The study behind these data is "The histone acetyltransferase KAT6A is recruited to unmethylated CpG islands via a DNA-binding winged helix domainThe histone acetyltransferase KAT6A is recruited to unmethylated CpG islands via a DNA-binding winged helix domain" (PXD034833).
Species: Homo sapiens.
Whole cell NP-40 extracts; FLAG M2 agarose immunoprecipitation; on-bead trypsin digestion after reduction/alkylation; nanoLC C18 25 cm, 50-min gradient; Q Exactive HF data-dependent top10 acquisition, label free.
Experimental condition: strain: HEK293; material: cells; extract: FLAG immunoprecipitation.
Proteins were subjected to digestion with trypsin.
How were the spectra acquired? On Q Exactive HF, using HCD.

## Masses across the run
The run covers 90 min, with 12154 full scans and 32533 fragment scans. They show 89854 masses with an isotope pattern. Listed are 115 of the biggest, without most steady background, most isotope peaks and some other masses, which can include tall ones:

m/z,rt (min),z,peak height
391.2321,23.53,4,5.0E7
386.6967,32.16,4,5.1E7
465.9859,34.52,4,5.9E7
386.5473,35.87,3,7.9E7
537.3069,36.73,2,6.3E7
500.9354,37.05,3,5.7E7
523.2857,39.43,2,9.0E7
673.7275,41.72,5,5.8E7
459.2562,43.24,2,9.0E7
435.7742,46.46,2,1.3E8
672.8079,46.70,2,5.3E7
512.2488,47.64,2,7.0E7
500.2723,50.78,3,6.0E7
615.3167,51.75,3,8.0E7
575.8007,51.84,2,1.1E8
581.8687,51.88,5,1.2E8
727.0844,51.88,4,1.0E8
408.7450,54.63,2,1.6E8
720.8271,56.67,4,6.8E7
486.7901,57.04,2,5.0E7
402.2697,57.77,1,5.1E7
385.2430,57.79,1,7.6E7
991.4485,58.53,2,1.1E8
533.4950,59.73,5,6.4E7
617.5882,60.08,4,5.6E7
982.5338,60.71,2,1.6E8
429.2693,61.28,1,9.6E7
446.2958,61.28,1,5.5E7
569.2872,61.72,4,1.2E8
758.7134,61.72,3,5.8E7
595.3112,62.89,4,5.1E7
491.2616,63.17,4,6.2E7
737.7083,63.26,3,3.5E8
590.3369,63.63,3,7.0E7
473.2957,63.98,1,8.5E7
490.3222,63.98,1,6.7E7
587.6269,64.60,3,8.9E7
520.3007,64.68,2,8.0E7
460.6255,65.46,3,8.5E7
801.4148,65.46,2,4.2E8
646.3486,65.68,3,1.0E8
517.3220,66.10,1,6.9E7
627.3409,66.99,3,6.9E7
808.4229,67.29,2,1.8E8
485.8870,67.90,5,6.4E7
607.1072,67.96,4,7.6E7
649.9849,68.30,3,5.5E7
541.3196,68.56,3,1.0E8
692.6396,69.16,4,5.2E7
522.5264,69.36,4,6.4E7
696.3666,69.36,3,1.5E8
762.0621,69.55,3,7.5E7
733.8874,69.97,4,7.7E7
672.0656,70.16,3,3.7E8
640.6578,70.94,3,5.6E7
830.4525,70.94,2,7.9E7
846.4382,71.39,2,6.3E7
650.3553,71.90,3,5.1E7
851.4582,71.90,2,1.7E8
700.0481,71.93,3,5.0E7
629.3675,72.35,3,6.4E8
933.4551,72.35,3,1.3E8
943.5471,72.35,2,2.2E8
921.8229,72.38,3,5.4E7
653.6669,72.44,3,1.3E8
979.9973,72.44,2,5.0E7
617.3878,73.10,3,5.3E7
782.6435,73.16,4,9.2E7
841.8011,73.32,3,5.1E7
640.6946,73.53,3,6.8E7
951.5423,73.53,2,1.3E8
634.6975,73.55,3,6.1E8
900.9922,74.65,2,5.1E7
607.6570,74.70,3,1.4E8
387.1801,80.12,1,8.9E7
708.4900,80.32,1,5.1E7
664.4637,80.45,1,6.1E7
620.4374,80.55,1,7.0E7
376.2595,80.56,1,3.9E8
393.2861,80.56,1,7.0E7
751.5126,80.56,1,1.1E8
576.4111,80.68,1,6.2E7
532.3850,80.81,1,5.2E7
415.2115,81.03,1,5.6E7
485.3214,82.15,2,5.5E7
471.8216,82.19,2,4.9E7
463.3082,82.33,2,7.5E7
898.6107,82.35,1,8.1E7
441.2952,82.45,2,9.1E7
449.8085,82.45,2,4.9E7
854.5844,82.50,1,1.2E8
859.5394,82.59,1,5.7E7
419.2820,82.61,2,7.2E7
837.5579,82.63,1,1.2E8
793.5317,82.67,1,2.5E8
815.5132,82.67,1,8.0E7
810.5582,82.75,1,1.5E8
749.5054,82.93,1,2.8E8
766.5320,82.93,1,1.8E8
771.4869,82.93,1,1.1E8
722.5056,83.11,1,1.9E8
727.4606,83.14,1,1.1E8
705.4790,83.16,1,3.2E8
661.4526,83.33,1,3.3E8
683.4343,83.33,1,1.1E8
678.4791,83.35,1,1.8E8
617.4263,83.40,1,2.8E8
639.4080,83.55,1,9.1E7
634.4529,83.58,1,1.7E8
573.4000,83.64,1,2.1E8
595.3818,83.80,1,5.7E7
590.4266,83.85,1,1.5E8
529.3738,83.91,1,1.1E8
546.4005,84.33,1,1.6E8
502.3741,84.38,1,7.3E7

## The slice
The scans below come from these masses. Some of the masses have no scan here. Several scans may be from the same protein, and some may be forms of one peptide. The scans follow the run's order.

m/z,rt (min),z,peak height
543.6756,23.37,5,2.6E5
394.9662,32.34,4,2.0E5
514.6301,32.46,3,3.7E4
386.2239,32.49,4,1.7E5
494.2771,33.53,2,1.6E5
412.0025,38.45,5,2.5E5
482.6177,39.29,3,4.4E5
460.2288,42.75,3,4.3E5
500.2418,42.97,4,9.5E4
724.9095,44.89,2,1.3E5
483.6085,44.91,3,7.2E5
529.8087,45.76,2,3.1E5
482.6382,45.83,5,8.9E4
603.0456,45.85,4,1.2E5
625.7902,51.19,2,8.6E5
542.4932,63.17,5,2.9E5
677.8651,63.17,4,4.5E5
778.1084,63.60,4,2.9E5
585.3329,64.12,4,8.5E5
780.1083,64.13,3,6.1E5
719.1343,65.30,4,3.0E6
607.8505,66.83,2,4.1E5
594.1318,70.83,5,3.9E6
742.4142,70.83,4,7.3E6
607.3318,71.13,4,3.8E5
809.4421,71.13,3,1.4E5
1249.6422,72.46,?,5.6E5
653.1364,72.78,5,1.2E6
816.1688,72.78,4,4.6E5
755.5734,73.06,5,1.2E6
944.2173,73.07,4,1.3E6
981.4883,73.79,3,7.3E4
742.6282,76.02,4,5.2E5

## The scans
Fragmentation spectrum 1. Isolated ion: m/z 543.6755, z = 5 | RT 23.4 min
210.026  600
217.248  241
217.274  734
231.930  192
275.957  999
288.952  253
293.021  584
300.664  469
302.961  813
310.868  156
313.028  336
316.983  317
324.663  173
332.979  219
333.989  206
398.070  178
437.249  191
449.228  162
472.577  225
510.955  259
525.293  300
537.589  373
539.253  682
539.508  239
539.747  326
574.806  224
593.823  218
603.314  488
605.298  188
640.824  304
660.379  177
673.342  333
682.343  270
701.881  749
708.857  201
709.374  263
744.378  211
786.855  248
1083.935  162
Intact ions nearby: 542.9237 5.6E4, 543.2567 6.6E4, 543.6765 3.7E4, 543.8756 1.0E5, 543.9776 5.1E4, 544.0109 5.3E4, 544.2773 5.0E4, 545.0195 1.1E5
Annotation: {"y10^2+": 574.806, "y11^2+": 603.314, "y13^2+": 682.343, "b12^2+": 605.298, "b13^2+": 640.824, "y13-18^2+": 673.342, "y14-18^2+": 708.857, "y15-18^2+": 744.378}
Likeliest peptide: HRGEKEAAGTTAAAGTGGATEQPPRHR, toss-up, 60%
From: U4/U6.U5 tri-snRNP-associated protein 1 (SART1, O43290), if the peptide is right

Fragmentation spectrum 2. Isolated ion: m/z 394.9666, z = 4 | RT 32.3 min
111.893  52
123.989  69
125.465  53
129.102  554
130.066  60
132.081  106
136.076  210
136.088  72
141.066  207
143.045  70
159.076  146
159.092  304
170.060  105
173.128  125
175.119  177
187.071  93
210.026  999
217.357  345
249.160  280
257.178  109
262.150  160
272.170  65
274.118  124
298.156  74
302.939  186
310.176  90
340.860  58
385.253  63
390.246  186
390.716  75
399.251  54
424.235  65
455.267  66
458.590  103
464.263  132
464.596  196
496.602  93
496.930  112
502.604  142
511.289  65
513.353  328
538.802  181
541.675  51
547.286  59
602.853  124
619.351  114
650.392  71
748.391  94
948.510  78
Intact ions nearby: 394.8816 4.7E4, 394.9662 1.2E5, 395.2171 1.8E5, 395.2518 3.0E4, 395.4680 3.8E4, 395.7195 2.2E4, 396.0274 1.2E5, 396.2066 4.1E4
Annotation: {"y1": 175.119, "y2": 262.150, "y3": 390.246, "y5": 619.351, "y5^2+": 310.176, "y6": 748.391, "y7^2+": 424.235, "y8": 948.510, "y9^2+": 538.802, "y10^2+": 602.853, "y11^3+": 464.263, "y12^3+": 502.604, "b2": 187.071, "a2": 159.076, "imm. W": 159.092, "y11^3+ M+1": 464.596}
Likeliest peptide: ADWKKTVETQKSR, near certain, 99%
From: E3 ubiquitin-protein ligase TRIM21 (TRIM21, P19474)

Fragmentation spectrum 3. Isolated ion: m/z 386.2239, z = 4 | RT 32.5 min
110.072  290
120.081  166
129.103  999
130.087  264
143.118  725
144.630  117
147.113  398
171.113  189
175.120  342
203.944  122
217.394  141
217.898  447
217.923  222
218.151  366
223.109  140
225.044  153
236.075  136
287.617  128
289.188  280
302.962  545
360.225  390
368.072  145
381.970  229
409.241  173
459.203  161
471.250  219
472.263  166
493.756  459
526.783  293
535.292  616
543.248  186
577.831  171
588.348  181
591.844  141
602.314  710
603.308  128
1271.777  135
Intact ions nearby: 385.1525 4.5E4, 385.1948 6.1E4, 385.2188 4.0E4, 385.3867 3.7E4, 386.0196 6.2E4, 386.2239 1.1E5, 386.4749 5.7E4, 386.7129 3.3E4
Annotation: {"y1": 147.113, "y2": 218.151, "y3": 289.188, "y4": 360.225, "b4": 543.248, "b7^2+": 471.250, "b8^2+": 535.292, "y1-18": 129.103, "y1-17": 130.087, "b8-17^2+": 526.783, "p-17^4+": 381.970}
Likeliest peptide: QREELREKLAAAK, near certain, 99%
From: U4/U6.U5 tri-snRNP-associated protein 1 (SART1, O43290)

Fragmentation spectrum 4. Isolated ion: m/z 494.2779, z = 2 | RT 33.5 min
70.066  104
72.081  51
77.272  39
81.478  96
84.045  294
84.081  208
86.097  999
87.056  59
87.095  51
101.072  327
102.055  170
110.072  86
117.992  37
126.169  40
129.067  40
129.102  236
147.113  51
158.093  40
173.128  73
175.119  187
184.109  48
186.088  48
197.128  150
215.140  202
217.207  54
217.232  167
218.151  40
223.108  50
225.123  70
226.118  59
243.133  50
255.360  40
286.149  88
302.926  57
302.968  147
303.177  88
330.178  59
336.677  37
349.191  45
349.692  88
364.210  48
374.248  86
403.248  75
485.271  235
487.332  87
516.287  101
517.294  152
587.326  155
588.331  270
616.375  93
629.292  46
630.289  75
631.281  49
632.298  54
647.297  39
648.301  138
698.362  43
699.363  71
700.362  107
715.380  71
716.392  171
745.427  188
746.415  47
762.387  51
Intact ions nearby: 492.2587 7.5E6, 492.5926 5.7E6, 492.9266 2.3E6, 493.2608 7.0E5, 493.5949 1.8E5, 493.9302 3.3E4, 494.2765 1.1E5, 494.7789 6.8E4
Annotation: {"y1": 147.113, "y2": 218.151, "y3": 374.248, "y4": 487.332, "y5": 616.375, "y6": 745.427, "b2": 243.133, "y1-18": 129.102, "y6-18^2+": 364.210, "b2-18": 225.123, "a1": 102.055, "a2": 215.140, "p-18^2+": 485.271, "imm. E-18": 84.045, "imm. K-17": 84.081, "imm. L/I": 86.097}
Likeliest peptide: ELEEIRAK, very likely, 90% / ELEELKAR, long shot, 5%
From: U4/U6.U5 tri-snRNP-associated protein 1 (SART1, O43290)

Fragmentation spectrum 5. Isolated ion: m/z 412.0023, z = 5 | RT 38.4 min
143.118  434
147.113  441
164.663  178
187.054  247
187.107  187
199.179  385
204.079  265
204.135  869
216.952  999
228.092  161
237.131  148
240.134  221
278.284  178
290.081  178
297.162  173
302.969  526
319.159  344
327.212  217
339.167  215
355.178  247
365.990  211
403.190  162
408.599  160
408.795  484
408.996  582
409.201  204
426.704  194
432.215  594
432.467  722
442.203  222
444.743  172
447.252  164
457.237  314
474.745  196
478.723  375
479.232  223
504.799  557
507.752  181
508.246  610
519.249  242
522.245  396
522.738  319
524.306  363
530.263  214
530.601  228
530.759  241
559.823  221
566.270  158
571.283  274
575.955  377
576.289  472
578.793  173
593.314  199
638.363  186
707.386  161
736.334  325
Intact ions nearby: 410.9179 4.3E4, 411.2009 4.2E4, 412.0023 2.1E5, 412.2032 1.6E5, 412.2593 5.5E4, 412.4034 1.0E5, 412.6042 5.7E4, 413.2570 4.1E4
Annotation: {"y1": 147.113, "y2": 204.135, "y3": 319.159, "y4": 447.252, "y5": 576.289, "y6": 736.334, "y7^2+": 442.203, "y13^3+": 530.263, "y14^3+": 575.955, "b9^2+": 530.759, "y2-17": 187.107, "b9-17^2+": 522.245, "b10-17^2+": 578.793, "a2": 204.079, "p-17^5+": 408.599, "y13^3+ M+1": 530.601}
Likeliest peptide: C(+57.02)AVHGERLHLFC(+57.02)EKDGK, near certain, 99%
From: E3 ubiquitin-protein ligase TRIM21 (TRIM21, P19474)

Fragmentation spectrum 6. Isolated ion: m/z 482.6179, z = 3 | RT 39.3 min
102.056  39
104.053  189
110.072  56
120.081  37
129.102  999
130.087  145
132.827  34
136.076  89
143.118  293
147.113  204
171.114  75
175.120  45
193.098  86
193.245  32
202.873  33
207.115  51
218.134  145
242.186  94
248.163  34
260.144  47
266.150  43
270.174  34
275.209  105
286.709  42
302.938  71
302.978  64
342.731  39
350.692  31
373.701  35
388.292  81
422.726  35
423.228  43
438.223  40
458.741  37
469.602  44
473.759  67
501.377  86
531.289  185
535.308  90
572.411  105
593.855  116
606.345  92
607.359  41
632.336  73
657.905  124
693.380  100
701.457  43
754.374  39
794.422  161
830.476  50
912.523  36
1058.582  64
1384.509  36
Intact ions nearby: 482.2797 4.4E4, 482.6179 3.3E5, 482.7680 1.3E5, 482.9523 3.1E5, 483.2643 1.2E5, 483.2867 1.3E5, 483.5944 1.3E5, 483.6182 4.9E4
Annotation: {"y1": 147.113, "y2": 275.209, "y3": 388.292, "y4": 501.377, "y5": 572.411, "y5^2+": 286.709, "y6": 701.457, "y10^2+": 593.855, "y11^2+": 657.905, "b2": 260.144, "y1-18": 129.102, "y1-17": 130.087, "imm. E": 102.056, "imm. M": 104.053}
Likeliest peptide: MKKLDEEALLKK, near certain, 99%
From: U4/U6.U5 tri-snRNP-associated protein 1 (SART1, O43290)

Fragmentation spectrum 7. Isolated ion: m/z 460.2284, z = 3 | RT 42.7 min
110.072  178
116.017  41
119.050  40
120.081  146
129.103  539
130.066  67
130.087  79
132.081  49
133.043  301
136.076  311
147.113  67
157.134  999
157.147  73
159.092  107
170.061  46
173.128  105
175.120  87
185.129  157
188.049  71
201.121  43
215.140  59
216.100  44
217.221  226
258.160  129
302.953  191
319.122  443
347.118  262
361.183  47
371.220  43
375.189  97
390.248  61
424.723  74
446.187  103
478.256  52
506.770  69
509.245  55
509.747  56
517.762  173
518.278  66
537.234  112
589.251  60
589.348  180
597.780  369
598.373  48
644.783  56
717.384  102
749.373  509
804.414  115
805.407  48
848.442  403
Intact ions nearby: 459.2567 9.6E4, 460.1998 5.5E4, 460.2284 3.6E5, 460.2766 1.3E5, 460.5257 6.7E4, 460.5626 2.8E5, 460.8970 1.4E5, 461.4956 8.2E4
Annotation: {"y1": 147.113, "y3": 390.248, "y5": 589.348, "y6": 749.373, "y6^2+": 375.189, "y7": 848.442, "y7^2+": 424.723, "y8^2+": 517.762, "y9^2+": 597.780, "b2": 185.129, "y1-18": 129.103, "y1-17": 130.087, "y8-17^2+": 509.245, "a2": 157.134, "internal QS": 216.100, "internal C(+57.02)W-28": 319.122, "internal C(+57.02)W": 347.118, "internal C(+57.02)WV": 446.187, "imm. C(cam)": 133.043, "imm. W": 159.092, "y8-17^2+ M+1": 509.747}
Likeliest peptide: ALC(+57.02)WVC(+57.02)AQSRK, near certain, 99%
From: E3 ubiquitin-protein ligase TRIM21 (TRIM21, P19474)

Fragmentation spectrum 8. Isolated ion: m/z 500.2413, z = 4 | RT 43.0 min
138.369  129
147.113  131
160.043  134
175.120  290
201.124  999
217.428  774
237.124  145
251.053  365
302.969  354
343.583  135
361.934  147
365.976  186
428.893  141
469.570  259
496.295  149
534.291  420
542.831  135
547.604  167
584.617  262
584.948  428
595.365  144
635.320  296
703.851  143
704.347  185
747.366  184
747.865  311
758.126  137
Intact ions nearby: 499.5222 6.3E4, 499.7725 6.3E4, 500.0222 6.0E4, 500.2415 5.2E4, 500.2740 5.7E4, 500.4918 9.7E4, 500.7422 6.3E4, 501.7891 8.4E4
Annotation: {"y1": 175.120, "y9^2+": 534.291, "y11^2+": 635.320, "y12^2+": 703.851, "y12^3+": 469.570, "y13^2+": 747.366, "y14^3+": 547.604, "a2": 201.124, "y12^2+ M+1": 704.347, "y13^2+ M+1": 747.865}
Likeliest peptide: DLEFSHSDSRDQVIGHR, very likely, 90%
From: SURP and G-patch domain-containing protein 2 (SUGP2, Q8IX01)

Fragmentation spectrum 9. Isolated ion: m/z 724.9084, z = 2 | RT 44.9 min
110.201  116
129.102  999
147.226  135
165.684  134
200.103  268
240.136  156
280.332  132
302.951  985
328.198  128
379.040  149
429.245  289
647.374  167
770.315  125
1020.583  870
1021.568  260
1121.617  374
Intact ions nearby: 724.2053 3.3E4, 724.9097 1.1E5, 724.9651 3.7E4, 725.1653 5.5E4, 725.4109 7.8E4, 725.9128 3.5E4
Annotation: {"y7": 647.374, "y10": 1020.583, "y11": 1121.617, "b2": 200.103, "b3": 328.198, "b4": 429.245, "y1-18": 129.102}
Likeliest peptide: AQKTPYIVLSGSGK, very likely, 90%
From: U4/U6.U5 tri-snRNP-associated protein 1 (SART1, O43290)

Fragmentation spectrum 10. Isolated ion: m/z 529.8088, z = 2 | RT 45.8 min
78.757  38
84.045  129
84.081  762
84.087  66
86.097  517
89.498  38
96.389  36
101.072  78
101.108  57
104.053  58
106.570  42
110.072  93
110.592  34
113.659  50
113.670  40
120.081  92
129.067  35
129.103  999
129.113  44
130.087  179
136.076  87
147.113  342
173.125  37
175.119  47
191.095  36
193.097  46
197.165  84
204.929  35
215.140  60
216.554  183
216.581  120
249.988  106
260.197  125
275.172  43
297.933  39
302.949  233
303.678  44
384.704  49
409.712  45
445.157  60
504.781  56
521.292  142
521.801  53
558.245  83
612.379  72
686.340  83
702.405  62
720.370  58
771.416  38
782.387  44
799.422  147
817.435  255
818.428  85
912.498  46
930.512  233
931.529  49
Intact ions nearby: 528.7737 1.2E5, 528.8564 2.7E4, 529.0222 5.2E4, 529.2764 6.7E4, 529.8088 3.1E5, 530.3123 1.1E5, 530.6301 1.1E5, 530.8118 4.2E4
Annotation: {"y1": 147.113, "y2": 260.197, "y6": 702.405, "y7": 817.435, "y8": 930.512, "b6": 686.340, "b7": 799.422, "b8": 912.498, "y1-18": 129.103, "y1-17": 130.087, "b7-17": 782.387, "a1": 101.108, "p-17^2+": 521.292, "internal DEEA": 445.157, "imm. E-18": 84.045, "imm. K-17": 84.081, "imm. L/I": 86.097}
Likeliest peptide: KLDEEALLK, near certain, 99%
From: U4/U6.U5 tri-snRNP-associated protein 1 (SART1, O43290)

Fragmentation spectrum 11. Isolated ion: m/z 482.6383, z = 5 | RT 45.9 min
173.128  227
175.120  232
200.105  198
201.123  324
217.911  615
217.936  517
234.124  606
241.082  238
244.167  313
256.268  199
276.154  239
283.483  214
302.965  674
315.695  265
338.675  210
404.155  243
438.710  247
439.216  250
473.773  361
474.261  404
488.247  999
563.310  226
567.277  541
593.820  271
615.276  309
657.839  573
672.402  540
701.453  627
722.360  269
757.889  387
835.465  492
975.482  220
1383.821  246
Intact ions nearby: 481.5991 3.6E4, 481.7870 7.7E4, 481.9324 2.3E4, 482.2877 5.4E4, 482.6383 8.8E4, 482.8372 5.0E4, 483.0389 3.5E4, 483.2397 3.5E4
Annotation: {"y2": 276.154, "y4": 567.277, "b7^2+": 438.710, "b8": 975.482, "b8^2+": 488.247, "b11^2+": 657.839, "b12^2+": 722.360, "b13^2+": 757.889}
Likeliest peptide: KHRDHAMVPLEEAAQEYQEK, very likely, 90%
From: E3 ubiquitin-protein ligase TRIM21 (TRIM21, P19474)

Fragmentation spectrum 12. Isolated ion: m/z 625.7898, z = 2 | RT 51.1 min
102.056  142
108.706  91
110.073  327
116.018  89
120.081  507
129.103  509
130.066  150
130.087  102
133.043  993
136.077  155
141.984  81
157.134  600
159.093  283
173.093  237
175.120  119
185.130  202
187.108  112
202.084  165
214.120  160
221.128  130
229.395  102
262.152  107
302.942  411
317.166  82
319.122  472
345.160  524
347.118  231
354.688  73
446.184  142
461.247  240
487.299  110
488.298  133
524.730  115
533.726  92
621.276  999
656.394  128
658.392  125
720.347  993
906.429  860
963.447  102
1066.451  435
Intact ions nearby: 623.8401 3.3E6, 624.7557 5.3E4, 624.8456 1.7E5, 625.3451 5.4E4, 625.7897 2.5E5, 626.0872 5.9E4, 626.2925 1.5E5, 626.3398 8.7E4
Against scan 7, this peptide measures about 128.10 Da lighter. Recurring here: scan 7's b2. Moved by the same mass, divided by the ion's charge: scan 7's y3 to 262.152 (y2 here), y5 to 461.247 (y4 here), y6 to 621.276 (y5 here), y7 to 720.347 (y6 here), y9^2+ to 533.726 (y8^2+ here).
Annotation: {"y1": 175.120, "y2": 262.152, "y4": 461.247, "y5": 621.276, "y6": 720.347, "y7": 906.429, "y8": 1066.451, "y8^2+": 533.726, "b2": 185.130, "b3": 345.160, "y8-18^2+": 524.730, "a2": 157.134, "a3": 317.166, "internal C(+57.02)W-28": 319.122, "internal C(+57.02)W": 347.118, "internal C(+57.02)WV": 446.184, "imm. C(cam)": 133.043, "imm. W": 159.093}
Likeliest peptide: ALC(+57.02)WVC(+57.02)AQSR, near certain, 99%
From: E3 ubiquitin-protein ligase TRIM21 (TRIM21, P19474)

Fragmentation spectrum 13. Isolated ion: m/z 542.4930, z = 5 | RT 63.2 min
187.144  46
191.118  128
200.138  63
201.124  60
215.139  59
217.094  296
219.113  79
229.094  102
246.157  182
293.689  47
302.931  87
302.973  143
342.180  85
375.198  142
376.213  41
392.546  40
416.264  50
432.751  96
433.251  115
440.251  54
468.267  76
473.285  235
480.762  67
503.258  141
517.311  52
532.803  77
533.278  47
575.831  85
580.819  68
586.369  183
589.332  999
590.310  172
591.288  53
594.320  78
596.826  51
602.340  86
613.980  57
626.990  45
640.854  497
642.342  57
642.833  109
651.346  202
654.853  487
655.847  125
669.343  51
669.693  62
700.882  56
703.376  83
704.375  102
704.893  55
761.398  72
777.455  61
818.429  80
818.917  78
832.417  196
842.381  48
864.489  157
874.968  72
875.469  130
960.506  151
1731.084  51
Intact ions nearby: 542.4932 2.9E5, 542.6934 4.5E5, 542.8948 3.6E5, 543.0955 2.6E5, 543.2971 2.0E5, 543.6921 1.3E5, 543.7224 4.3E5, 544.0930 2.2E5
Annotation: {"y2": 246.157, "y3": 375.198, "y4": 503.258, "y6": 703.376, "y7": 832.417, "y8": 960.506, "y8^2+": 480.762, "y10^2+": 594.320, "y11^2+": 651.346, "y12^2+": 700.882, "b6^2+": 376.213, "b7^2+": 440.251, "b10^2+": 589.332, "b11^2+": 654.853, "b12^2+": 704.375, "b13^2+": 761.398, "b14^2+": 818.429, "b15^2+": 874.968, "y11-18^2+": 642.342, "y11-17^2+": 642.833, "b10-17^2+": 580.819, "a2": 200.138, "internal IS": 201.124, "internal NN": 229.094, "internal NNL": 342.180, "b15^2+ M+1": 875.469}
Likeliest peptide: NLRPNRQLANMVNNLKEISQEAR, near certain, 99%
From: E3 ubiquitin-protein ligase TRIM21 (TRIM21, P19474)

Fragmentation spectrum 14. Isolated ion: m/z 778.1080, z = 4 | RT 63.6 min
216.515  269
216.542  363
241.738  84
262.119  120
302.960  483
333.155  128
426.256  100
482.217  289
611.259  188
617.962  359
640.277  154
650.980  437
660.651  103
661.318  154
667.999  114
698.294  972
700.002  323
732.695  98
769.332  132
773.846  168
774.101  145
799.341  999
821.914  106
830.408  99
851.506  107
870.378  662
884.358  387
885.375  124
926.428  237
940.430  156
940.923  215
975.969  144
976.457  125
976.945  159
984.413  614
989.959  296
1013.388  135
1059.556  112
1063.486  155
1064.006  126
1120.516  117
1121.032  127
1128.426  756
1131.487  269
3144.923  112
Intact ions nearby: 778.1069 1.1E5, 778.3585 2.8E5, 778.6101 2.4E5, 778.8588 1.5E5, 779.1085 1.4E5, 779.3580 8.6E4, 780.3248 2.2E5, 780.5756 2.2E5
Annotation: {"y3": 482.217, "y4": 611.259, "y5": 698.294, "y6": 799.341, "y7": 870.378, "y8": 984.413, "y9": 1131.487, "b5": 640.277, "b6": 769.332, "b7": 884.358, "b8": 1013.388, "b9": 1128.426, "b16^2+": 940.430, "b17^2+": 989.959, "b18^2+": 1063.486, "b19^2+": 1120.516, "p-17^4+": 773.846, "internal FN": 262.119, "internal FNA": 333.155, "p-17^4+ M+1": 774.101}
Likeliest peptide: (-17.03)-QRGWEEDEDPERKGAIVFNATSEFC(+57.02)R, near certain, 99%
From: U4/U6.U5 tri-snRNP-associated protein 1 (SART1, O43290)

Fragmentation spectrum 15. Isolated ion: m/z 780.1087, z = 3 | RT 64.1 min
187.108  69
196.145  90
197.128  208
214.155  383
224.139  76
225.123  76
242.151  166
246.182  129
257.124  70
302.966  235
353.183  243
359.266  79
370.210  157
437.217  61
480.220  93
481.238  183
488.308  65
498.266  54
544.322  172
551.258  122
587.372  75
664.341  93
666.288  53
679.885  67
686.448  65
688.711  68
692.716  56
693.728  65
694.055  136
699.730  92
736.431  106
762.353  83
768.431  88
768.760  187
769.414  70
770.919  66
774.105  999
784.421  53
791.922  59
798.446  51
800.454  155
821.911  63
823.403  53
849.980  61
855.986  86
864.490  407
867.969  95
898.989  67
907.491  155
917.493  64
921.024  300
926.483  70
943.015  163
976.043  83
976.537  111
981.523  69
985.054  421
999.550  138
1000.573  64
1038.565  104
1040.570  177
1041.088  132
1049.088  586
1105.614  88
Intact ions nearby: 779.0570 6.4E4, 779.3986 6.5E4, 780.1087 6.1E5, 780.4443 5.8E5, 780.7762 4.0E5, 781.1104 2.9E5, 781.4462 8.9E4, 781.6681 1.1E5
Annotation: {"y2": 246.182, "y3": 359.266, "y4": 488.308, "y5": 587.372, "y6": 686.448, "y10^2+": 544.322, "y12^2+": 679.885, "y13^2+": 736.431, "y14^2+": 800.454, "y15^2+": 864.490, "y16^2+": 921.024, "y17^2+": 985.054, "y18^2+": 1049.088, "y18^3+": 699.730, "y19^2+": 1105.614, "b2": 242.151, "b3": 370.210, "b4": 498.266, "y15-17^2+": 855.986, "y17-18^2+": 976.043, "y17-17^2+": 976.537, "y18-17^2+": 1040.570, "b2-18": 224.139, "b2-17": 225.123, "b3-17": 353.183, "b4-17": 481.238, "b15-17^2+": 867.969, "b16-17^2+": 917.493, "b17-18^2+": 981.523, "b18-17^2+": 1038.565, "a2": 214.155, "p-18^3+": 774.105, "internal QQ": 257.124}
Likeliest peptide: QLQQLQQLRDSGEKVVEIVK, near certain, 99%
From: U4/U6.U5 tri-snRNP-associated protein 1 (SART1, O43290)

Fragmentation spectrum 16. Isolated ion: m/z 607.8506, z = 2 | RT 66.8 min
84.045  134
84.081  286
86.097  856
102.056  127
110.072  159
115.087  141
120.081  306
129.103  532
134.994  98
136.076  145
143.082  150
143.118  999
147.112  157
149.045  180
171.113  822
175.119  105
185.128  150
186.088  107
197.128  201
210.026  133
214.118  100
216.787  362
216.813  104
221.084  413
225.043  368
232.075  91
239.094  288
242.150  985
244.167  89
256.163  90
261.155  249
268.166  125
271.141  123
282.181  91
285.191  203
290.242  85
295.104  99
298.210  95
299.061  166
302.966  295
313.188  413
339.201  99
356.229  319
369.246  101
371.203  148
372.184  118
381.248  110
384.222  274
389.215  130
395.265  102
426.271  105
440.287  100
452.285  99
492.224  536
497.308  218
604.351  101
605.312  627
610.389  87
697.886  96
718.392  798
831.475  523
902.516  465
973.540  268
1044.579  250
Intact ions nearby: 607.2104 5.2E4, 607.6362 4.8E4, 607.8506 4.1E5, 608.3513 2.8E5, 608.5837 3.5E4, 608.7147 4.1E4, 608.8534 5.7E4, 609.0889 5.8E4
Annotation: {"y1": 147.112, "y2": 261.155, "y3": 389.215, "y4": 492.224, "y5": 605.312, "y6": 718.392, "y7": 831.475, "y8": 902.516, "y9": 973.540, "y10": 1044.579, "b2": 171.113, "b3": 242.150, "b4": 313.188, "b5": 384.222, "b6": 497.308, "b7": 610.389, "y1-18": 129.103, "y3-18": 371.203, "y3-17": 372.184, "a2": 143.118, "a4": 285.191, "a5": 356.229, "internal AA-28": 115.087, "internal AA": 143.082, "internal LA": 185.128, "internal AAA": 214.118, "internal CQ": 232.075, "internal LAA": 256.163, "internal ALL": 298.210, "internal AALL": 369.246, "imm. Q-17": 84.045, "imm. K-17": 84.081, "imm. L/I": 86.097}
Likeliest peptide: GLAAALLLCQNK, near certain, 99%
From: U4/U6.U5 tri-snRNP-associated protein 1 (SART1, O43290)

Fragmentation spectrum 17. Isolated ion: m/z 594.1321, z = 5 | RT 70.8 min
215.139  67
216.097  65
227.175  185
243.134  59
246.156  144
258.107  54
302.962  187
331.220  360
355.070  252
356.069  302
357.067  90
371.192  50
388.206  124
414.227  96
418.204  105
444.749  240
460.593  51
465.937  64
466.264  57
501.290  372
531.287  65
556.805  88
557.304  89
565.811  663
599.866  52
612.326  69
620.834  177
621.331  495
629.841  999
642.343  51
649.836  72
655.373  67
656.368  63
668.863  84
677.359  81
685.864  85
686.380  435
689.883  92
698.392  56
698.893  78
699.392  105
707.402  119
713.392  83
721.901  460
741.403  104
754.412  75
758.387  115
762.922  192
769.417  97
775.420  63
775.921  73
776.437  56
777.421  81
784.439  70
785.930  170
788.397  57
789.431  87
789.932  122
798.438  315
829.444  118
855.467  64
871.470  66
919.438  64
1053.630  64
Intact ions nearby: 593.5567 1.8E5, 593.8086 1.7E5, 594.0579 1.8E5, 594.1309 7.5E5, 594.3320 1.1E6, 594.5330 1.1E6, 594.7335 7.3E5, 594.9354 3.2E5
Annotation: {"y2": 331.220, "y6^2+": 388.206, "y7^2+": 444.749, "y8^2+": 501.290, "y9^2+": 565.811, "y10^2+": 629.841, "y11^2+": 686.380, "y12^2+": 721.901, "y13^2+": 785.930, "y14^2+": 829.444, "b2": 227.175, "b10": 1053.630, "b12^2+": 655.373, "b13^2+": 698.893, "b13^3+": 466.264, "b14^2+": 762.922, "b15^2+": 798.438, "y7-17": 871.470, "y9-18^2+": 556.805, "y10-18^2+": 620.834, "y10-17^2+": 621.331, "y12-17^2+": 713.392, "y13-17^2+": 777.421, "b13-18^2+": 689.883, "b14-17^2+": 754.412, "b15-18^2+": 789.431, "b15-17^2+": 789.932, "internal EL-28": 215.139, "internal QS": 216.097, "internal EL": 243.134, "internal QE": 258.107, "internal LQE": 371.192, "y9-18^2+ M+1": 557.304, "b13^2+ M+1": 699.392}
Likeliest peptide: ILGEKEAKLAQQSQALQELISELDRR, near certain, 99%
From: E3 ubiquitin-protein ligase TRIM21 (TRIM21, P19474)

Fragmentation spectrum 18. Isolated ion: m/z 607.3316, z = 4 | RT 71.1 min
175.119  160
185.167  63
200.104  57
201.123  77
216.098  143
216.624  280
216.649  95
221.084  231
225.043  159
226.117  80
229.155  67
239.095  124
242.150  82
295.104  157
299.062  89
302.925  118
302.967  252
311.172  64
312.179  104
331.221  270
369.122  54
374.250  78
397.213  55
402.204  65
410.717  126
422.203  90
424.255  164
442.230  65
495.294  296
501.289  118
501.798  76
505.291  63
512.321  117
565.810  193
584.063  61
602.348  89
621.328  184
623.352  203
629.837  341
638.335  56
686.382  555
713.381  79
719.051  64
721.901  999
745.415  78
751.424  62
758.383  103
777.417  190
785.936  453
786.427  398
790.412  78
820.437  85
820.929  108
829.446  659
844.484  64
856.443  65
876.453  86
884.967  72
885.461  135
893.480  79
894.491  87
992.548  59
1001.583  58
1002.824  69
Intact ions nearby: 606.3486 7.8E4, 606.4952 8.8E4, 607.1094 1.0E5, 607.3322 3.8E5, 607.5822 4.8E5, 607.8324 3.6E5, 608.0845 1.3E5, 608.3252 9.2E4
Compared with scan 17, this peptide measures about 540.33 Da lighter. Recurring here: that scan's y2, y8^2+, y9^2+, y10^2+, y11^2+, y12^2+, y13^2+ and y14^2+.
Annotation: {"y1": 175.119, "y2": 331.221, "y8": 1001.583, "y8^2+": 501.289, "y9^2+": 565.810, "y10^2+": 629.837, "y11^2+": 686.382, "y12^2+": 721.901, "y13^2+": 785.936, "y14^2+": 829.446, "y15^2+": 893.480, "b8": 856.443, "b13^2+": 713.381, "y6-17": 758.383, "y10-17^2+": 621.328, "y13-17^2+": 777.417, "y14-18^2+": 820.437, "y14-17^2+": 820.929, "y15-17^2+": 884.967, "b3-18": 311.172, "b4-18": 424.255, "b5-18": 495.294, "b6-18": 623.352, "b6-18^2+": 312.179, "b7-18": 751.424, "internal AQ": 200.104, "internal IS": 201.123, "internal QS": 216.098, "internal LQ": 242.150, "internal ALQE": 442.230, "y15-17^2+ M+1": 885.461}
Likeliest peptide: EAKLAQQSQALQELISELDRR, near certain, 99%
From: E3 ubiquitin-protein ligase TRIM21 (TRIM21, P19474)

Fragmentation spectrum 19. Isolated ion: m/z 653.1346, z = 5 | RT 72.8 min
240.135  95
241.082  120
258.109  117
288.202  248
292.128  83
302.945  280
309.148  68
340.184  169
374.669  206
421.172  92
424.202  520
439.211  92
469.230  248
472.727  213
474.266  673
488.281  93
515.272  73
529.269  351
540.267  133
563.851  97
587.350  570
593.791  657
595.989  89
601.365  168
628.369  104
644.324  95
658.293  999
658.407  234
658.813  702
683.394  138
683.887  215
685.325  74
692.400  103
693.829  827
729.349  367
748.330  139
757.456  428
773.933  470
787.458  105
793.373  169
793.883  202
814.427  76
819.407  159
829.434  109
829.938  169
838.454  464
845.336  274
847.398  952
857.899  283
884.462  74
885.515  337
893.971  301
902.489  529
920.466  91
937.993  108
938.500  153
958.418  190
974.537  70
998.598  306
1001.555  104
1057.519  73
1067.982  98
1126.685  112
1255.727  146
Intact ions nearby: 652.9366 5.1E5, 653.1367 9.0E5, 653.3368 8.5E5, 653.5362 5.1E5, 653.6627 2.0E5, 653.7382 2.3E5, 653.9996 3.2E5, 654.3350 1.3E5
Annotation: {"y2": 288.202, "y4": 474.266, "y5": 587.350, "y7": 757.456, "y8": 885.515, "y9": 998.598, "y10": 1126.685, "y10^2+": 563.851, "y11": 1255.727, "y11^2+": 628.369, "y12^2+": 692.400, "y13^2+": 773.933, "y14^2+": 838.454, "y15^2+": 902.489, "y16^2+": 937.993, "b5^2+": 309.148, "b6": 748.330, "b6^2+": 374.669, "b7": 847.398, "b7^2+": 424.202, "b8^2+": 472.727, "b9^2+": 529.269, "b10^2+": 593.791, "b11^3+": 439.211, "b12^2+": 693.829, "b13^2+": 729.349, "b14^2+": 793.373, "b15^2+": 857.899, "b18^2+": 1067.982, "y12-18^2+": 683.394, "y12-17^2+": 683.887, "y14-17^2+": 829.938, "y15-17^2+": 893.971, "b12-17^2+": 685.325, "a7": 819.407, "internal QE": 258.109, "internal YQ": 292.128, "internal PLE": 340.184, "internal QEY": 421.172, "internal PLEE": 469.230, "internal PLEEA": 540.267, "y16^2+ M+1": 938.500}
Likeliest peptide: HRDHAMVPLEEAAQEYQEKLQVALGELR isolated at M+1, near certain, 99%
From: E3 ubiquitin-protein ligase TRIM21 (TRIM21, P19474)

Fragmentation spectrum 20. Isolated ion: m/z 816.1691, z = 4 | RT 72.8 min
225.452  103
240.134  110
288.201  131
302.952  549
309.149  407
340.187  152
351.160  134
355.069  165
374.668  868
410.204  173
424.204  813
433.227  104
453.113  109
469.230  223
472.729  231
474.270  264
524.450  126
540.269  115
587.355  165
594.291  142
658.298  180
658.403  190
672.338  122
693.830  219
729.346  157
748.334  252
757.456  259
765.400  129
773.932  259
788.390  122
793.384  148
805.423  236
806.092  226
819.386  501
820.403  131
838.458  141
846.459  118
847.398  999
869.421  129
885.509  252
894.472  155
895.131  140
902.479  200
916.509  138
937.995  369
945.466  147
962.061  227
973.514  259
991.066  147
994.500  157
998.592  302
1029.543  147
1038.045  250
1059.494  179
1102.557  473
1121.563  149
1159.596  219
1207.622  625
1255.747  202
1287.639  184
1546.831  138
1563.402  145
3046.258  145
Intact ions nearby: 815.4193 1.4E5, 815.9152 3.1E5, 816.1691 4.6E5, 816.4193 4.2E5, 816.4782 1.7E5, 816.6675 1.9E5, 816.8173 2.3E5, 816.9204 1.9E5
Annotation: {"y2": 288.201, "y4": 474.270, "y5": 587.355, "y7": 757.456, "y8": 885.509, "y9": 998.592, "y11": 1255.747, "y13": 1546.831, "y13^2+": 773.932, "y14^2+": 838.458, "y15^2+": 902.479, "y16^2+": 937.995, "y17^2+": 973.514, "y18^2+": 1038.045, "y19^2+": 1102.557, "y21^2+": 1207.622, "y21^3+": 805.423, "b5^2+": 309.149, "b6": 748.334, "b6^2+": 374.668, "b7": 847.398, "b7^2+": 424.204, "b8^2+": 472.729, "b12^2+": 693.830, "b13^2+": 729.346, "b14^2+": 793.384, "y18-17^2+": 1029.543, "internal PLE": 340.187, "internal PLEE": 469.230, "internal PLEEA": 540.269}
Likeliest peptide: HRDHAMVPLEEAAQEYQEKLQVALGELR isolated at M+1, near certain, 99%
From: E3 ubiquitin-protein ligase TRIM21 (TRIM21, P19474)

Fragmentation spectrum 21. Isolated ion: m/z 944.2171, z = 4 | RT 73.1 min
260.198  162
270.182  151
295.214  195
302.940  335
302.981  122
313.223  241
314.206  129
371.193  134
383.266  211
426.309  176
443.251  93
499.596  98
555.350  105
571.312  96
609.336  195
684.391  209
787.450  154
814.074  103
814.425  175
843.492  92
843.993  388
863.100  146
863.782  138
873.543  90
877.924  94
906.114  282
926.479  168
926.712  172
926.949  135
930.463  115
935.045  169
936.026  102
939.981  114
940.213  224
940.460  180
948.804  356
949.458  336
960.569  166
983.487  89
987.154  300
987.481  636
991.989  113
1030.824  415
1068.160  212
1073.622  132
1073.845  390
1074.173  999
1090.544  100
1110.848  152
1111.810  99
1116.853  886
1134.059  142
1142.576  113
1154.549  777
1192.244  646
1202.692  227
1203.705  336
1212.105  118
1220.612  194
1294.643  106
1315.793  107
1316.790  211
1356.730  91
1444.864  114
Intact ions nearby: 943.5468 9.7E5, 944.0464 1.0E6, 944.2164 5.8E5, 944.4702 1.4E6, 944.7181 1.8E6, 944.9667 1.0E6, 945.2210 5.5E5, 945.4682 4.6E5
Annotation: {"y5": 609.336, "y12^3+": 499.596, "y14^2+": 877.924, "y16^2+": 991.989, "y19^2+": 1142.576, "y21^2+": 1220.612, "y21^3+": 814.074, "y22^3+": 863.100, "y23^3+": 906.114, "y24^3+": 948.804, "y25^3+": 987.154, "y26^3+": 1030.824, "y27^3+": 1073.845, "y28^3+": 1116.853, "y29^3+": 1154.549, "y30^3+": 1192.244, "b3": 313.223, "b4": 426.309, "b5": 555.350, "b6": 684.391, "b8": 930.463, "y16-17^2+": 983.487, "y18-17^2+": 1090.544, "y19-17^2+": 1134.059, "y21-17^2+": 1212.105, "b3-18": 295.214, "y25^3+ M+1": 987.481, "y27^3+ M+1": 1074.173}
Likeliest peptide: AKLLEEMDQEFGVSTLVEEEFGQRRQDLYSAR, very likely, 90%
From: U4/U6.U5 tri-snRNP-associated protein 1 (SART1, O43290)
Probably mixed in: TVLEQLELSVKDGTILK, charge 2, m/z 943.55; its peaks: y2 260.198, b3 314.206, b4 443.251, b5 571.312, y8 873.543, y9 960.569, y11 1202.692

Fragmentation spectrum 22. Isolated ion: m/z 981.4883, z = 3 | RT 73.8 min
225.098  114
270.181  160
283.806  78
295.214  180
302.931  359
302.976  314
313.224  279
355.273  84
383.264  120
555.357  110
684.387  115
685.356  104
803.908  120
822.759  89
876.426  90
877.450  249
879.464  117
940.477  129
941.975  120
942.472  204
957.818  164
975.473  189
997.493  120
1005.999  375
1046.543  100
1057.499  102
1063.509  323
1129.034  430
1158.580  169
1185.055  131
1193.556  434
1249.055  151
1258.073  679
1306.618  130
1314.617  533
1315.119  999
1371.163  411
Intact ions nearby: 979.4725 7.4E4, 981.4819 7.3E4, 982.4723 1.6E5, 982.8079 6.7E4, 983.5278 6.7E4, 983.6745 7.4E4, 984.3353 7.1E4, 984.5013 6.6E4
Annotation: {"y14^2+": 803.908, "y15^2+": 877.450, "y16^2+": 941.975, "y17^2+": 1005.999, "y18^2+": 1063.509, "y19^2+": 1129.034, "y20^2+": 1193.556, "y21^2+": 1258.073, "y22^2+": 1314.617, "y23^2+": 1371.163, "b3": 313.224, "b5": 555.357, "b6": 684.387, "y17-17^2+": 997.493, "y20-17^2+": 1185.055, "y21-18^2+": 1249.055, "b3-18": 295.214, "internal KLL": 355.273, "y16^2+ M+1": 942.472, "y22^2+ M+1": 1315.119}
Likeliest peptide: AKLLEEMDQEFGVSTLVEEEFGQRR isolated at M+2, very likely, 90%
From: U4/U6.U5 tri-snRNP-associated protein 1 (SART1, O43290)

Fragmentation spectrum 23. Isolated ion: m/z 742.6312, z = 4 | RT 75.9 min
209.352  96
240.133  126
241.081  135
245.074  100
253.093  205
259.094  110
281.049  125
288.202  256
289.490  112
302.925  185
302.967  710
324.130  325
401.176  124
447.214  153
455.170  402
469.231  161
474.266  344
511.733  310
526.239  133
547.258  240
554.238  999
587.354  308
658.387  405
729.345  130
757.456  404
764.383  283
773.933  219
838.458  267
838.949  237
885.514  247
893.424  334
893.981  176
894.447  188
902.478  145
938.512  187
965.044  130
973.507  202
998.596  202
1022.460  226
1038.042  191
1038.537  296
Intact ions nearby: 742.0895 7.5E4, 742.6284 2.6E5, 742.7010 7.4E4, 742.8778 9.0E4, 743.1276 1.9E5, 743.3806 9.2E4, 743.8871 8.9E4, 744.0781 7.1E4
Annotation: {"y2": 288.202, "y4": 474.266, "y5": 587.354, "y6": 658.387, "y7": 757.456, "y8": 885.514, "y9": 998.596, "y13^2+": 773.933, "y14^2+": 838.458, "y15^2+": 902.478, "y18^2+": 1038.042, "b2": 253.093, "b3": 324.130, "b4": 455.170, "b5": 554.238, "b7": 764.383, "b8": 893.424, "b8^2+": 447.214, "b9": 1022.460, "b9^2+": 511.733, "b10^2+": 547.258, "internal EE-18": 241.081, "internal EE": 259.094, "internal PLEE": 469.231, "y18^2+ M+1": 1038.537}
Likeliest peptide: DHAMVPLEEAAQEYQEKLQVALGELR, near certain, 99%
From: E3 ubiquitin-protein ligase TRIM21 (TRIM21, P19474)

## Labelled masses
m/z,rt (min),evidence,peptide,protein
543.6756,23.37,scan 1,HRGEKEAAGTTAAAGTGGATEQPPRHR (uncertain),"SART1, if the peptide is right"
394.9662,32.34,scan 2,ADWKKTVETQKSR,TRIM21
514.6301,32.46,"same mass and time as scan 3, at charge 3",QREELREKLAAAK,SART1
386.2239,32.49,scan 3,QREELREKLAAAK,SART1
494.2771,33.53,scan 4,ELEEIRAK,SART1
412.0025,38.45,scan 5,C(+57.02)AVHGERLHLFC(+57.02)EKDGK,TRIM21
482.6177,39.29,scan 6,MKKLDEEALLKK,SART1
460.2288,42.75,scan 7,ALC(+57.02)WVC(+57.02)AQSRK,TRIM21
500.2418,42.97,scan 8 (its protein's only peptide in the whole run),DLEFSHSDSRDQVIGHR,SUGP2 (rests on one peptide)
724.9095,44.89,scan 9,AQKTPYIVLSGSGK,SART1
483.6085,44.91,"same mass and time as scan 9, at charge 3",AQKTPYIVLSGSGK,SART1
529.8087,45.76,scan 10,KLDEEALLK,SART1
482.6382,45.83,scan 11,KHRDHAMVPLEEAAQEYQEK,TRIM21
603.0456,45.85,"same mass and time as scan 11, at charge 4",KHRDHAMVPLEEAAQEYQEK,TRIM21
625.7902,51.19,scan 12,ALC(+57.02)WVC(+57.02)AQSR,TRIM21
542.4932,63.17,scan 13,NLRPNRQLANMVNNLKEISQEAR,TRIM21
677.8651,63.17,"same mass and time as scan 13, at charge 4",NLRPNRQLANMVNNLKEISQEAR,TRIM21
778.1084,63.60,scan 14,(-17.03)-QRGWEEDEDPERKGAIVFNATSEFC(+57.02)R,SART1
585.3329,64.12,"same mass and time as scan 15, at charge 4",QLQQLQQLRDSGEKVVEIVK,SART1
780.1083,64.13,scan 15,QLQQLQQLRDSGEKVVEIVK,SART1
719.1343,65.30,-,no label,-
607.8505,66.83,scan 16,GLAAALLLCQNK,SART1
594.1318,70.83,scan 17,ILGEKEAKLAQQSQALQELISELDRR,TRIM21
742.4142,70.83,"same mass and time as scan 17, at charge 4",ILGEKEAKLAQQSQALQELISELDRR,TRIM21
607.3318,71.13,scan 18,EAKLAQQSQALQELISELDRR,TRIM21
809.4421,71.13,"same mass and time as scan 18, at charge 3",EAKLAQQSQALQELISELDRR,TRIM21
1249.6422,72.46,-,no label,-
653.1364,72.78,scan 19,HRDHAMVPLEEAAQEYQEKLQVALGELR isolated at M+1,TRIM21
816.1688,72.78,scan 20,HRDHAMVPLEEAAQEYQEKLQVALGELR isolated at M+1,TRIM21
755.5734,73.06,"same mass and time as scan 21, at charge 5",AKLLEEMDQEFGVSTLVEEEFGQRRQDLYSAR,SART1
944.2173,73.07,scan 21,AKLLEEMDQEFGVSTLVEEEFGQRRQDLYSAR,SART1
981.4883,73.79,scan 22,AKLLEEMDQEFGVSTLVEEEFGQRR isolated at M+2,SART1
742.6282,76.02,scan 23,DHAMVPLEEAAQEYQEKLQVALGELR,TRIM21

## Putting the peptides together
- Scans 2, 5, 7, 11, 12, 13, 17, 18, 19, 20 and 23: 10 peptides of E3 ubiquitin-protein ligase TRIM21 (TRIM21, P19474). These scans cover residues 62-84, 92-147, 165-177 and 210-235 of its 475 residues.
- Scans 3, 4, 6, 9, 10, 14, 15, 16, 21 and 22: 10 peptides of U4/U6.U5 tri-snRNP-associated protein 1 (SART1, O43290). These scans cover residues 163-175, 221-252, 364-371, 511-530, 536-561, 637-648, 747-758 and 778-791 of its 800 residues. Scan 1 may belong here too.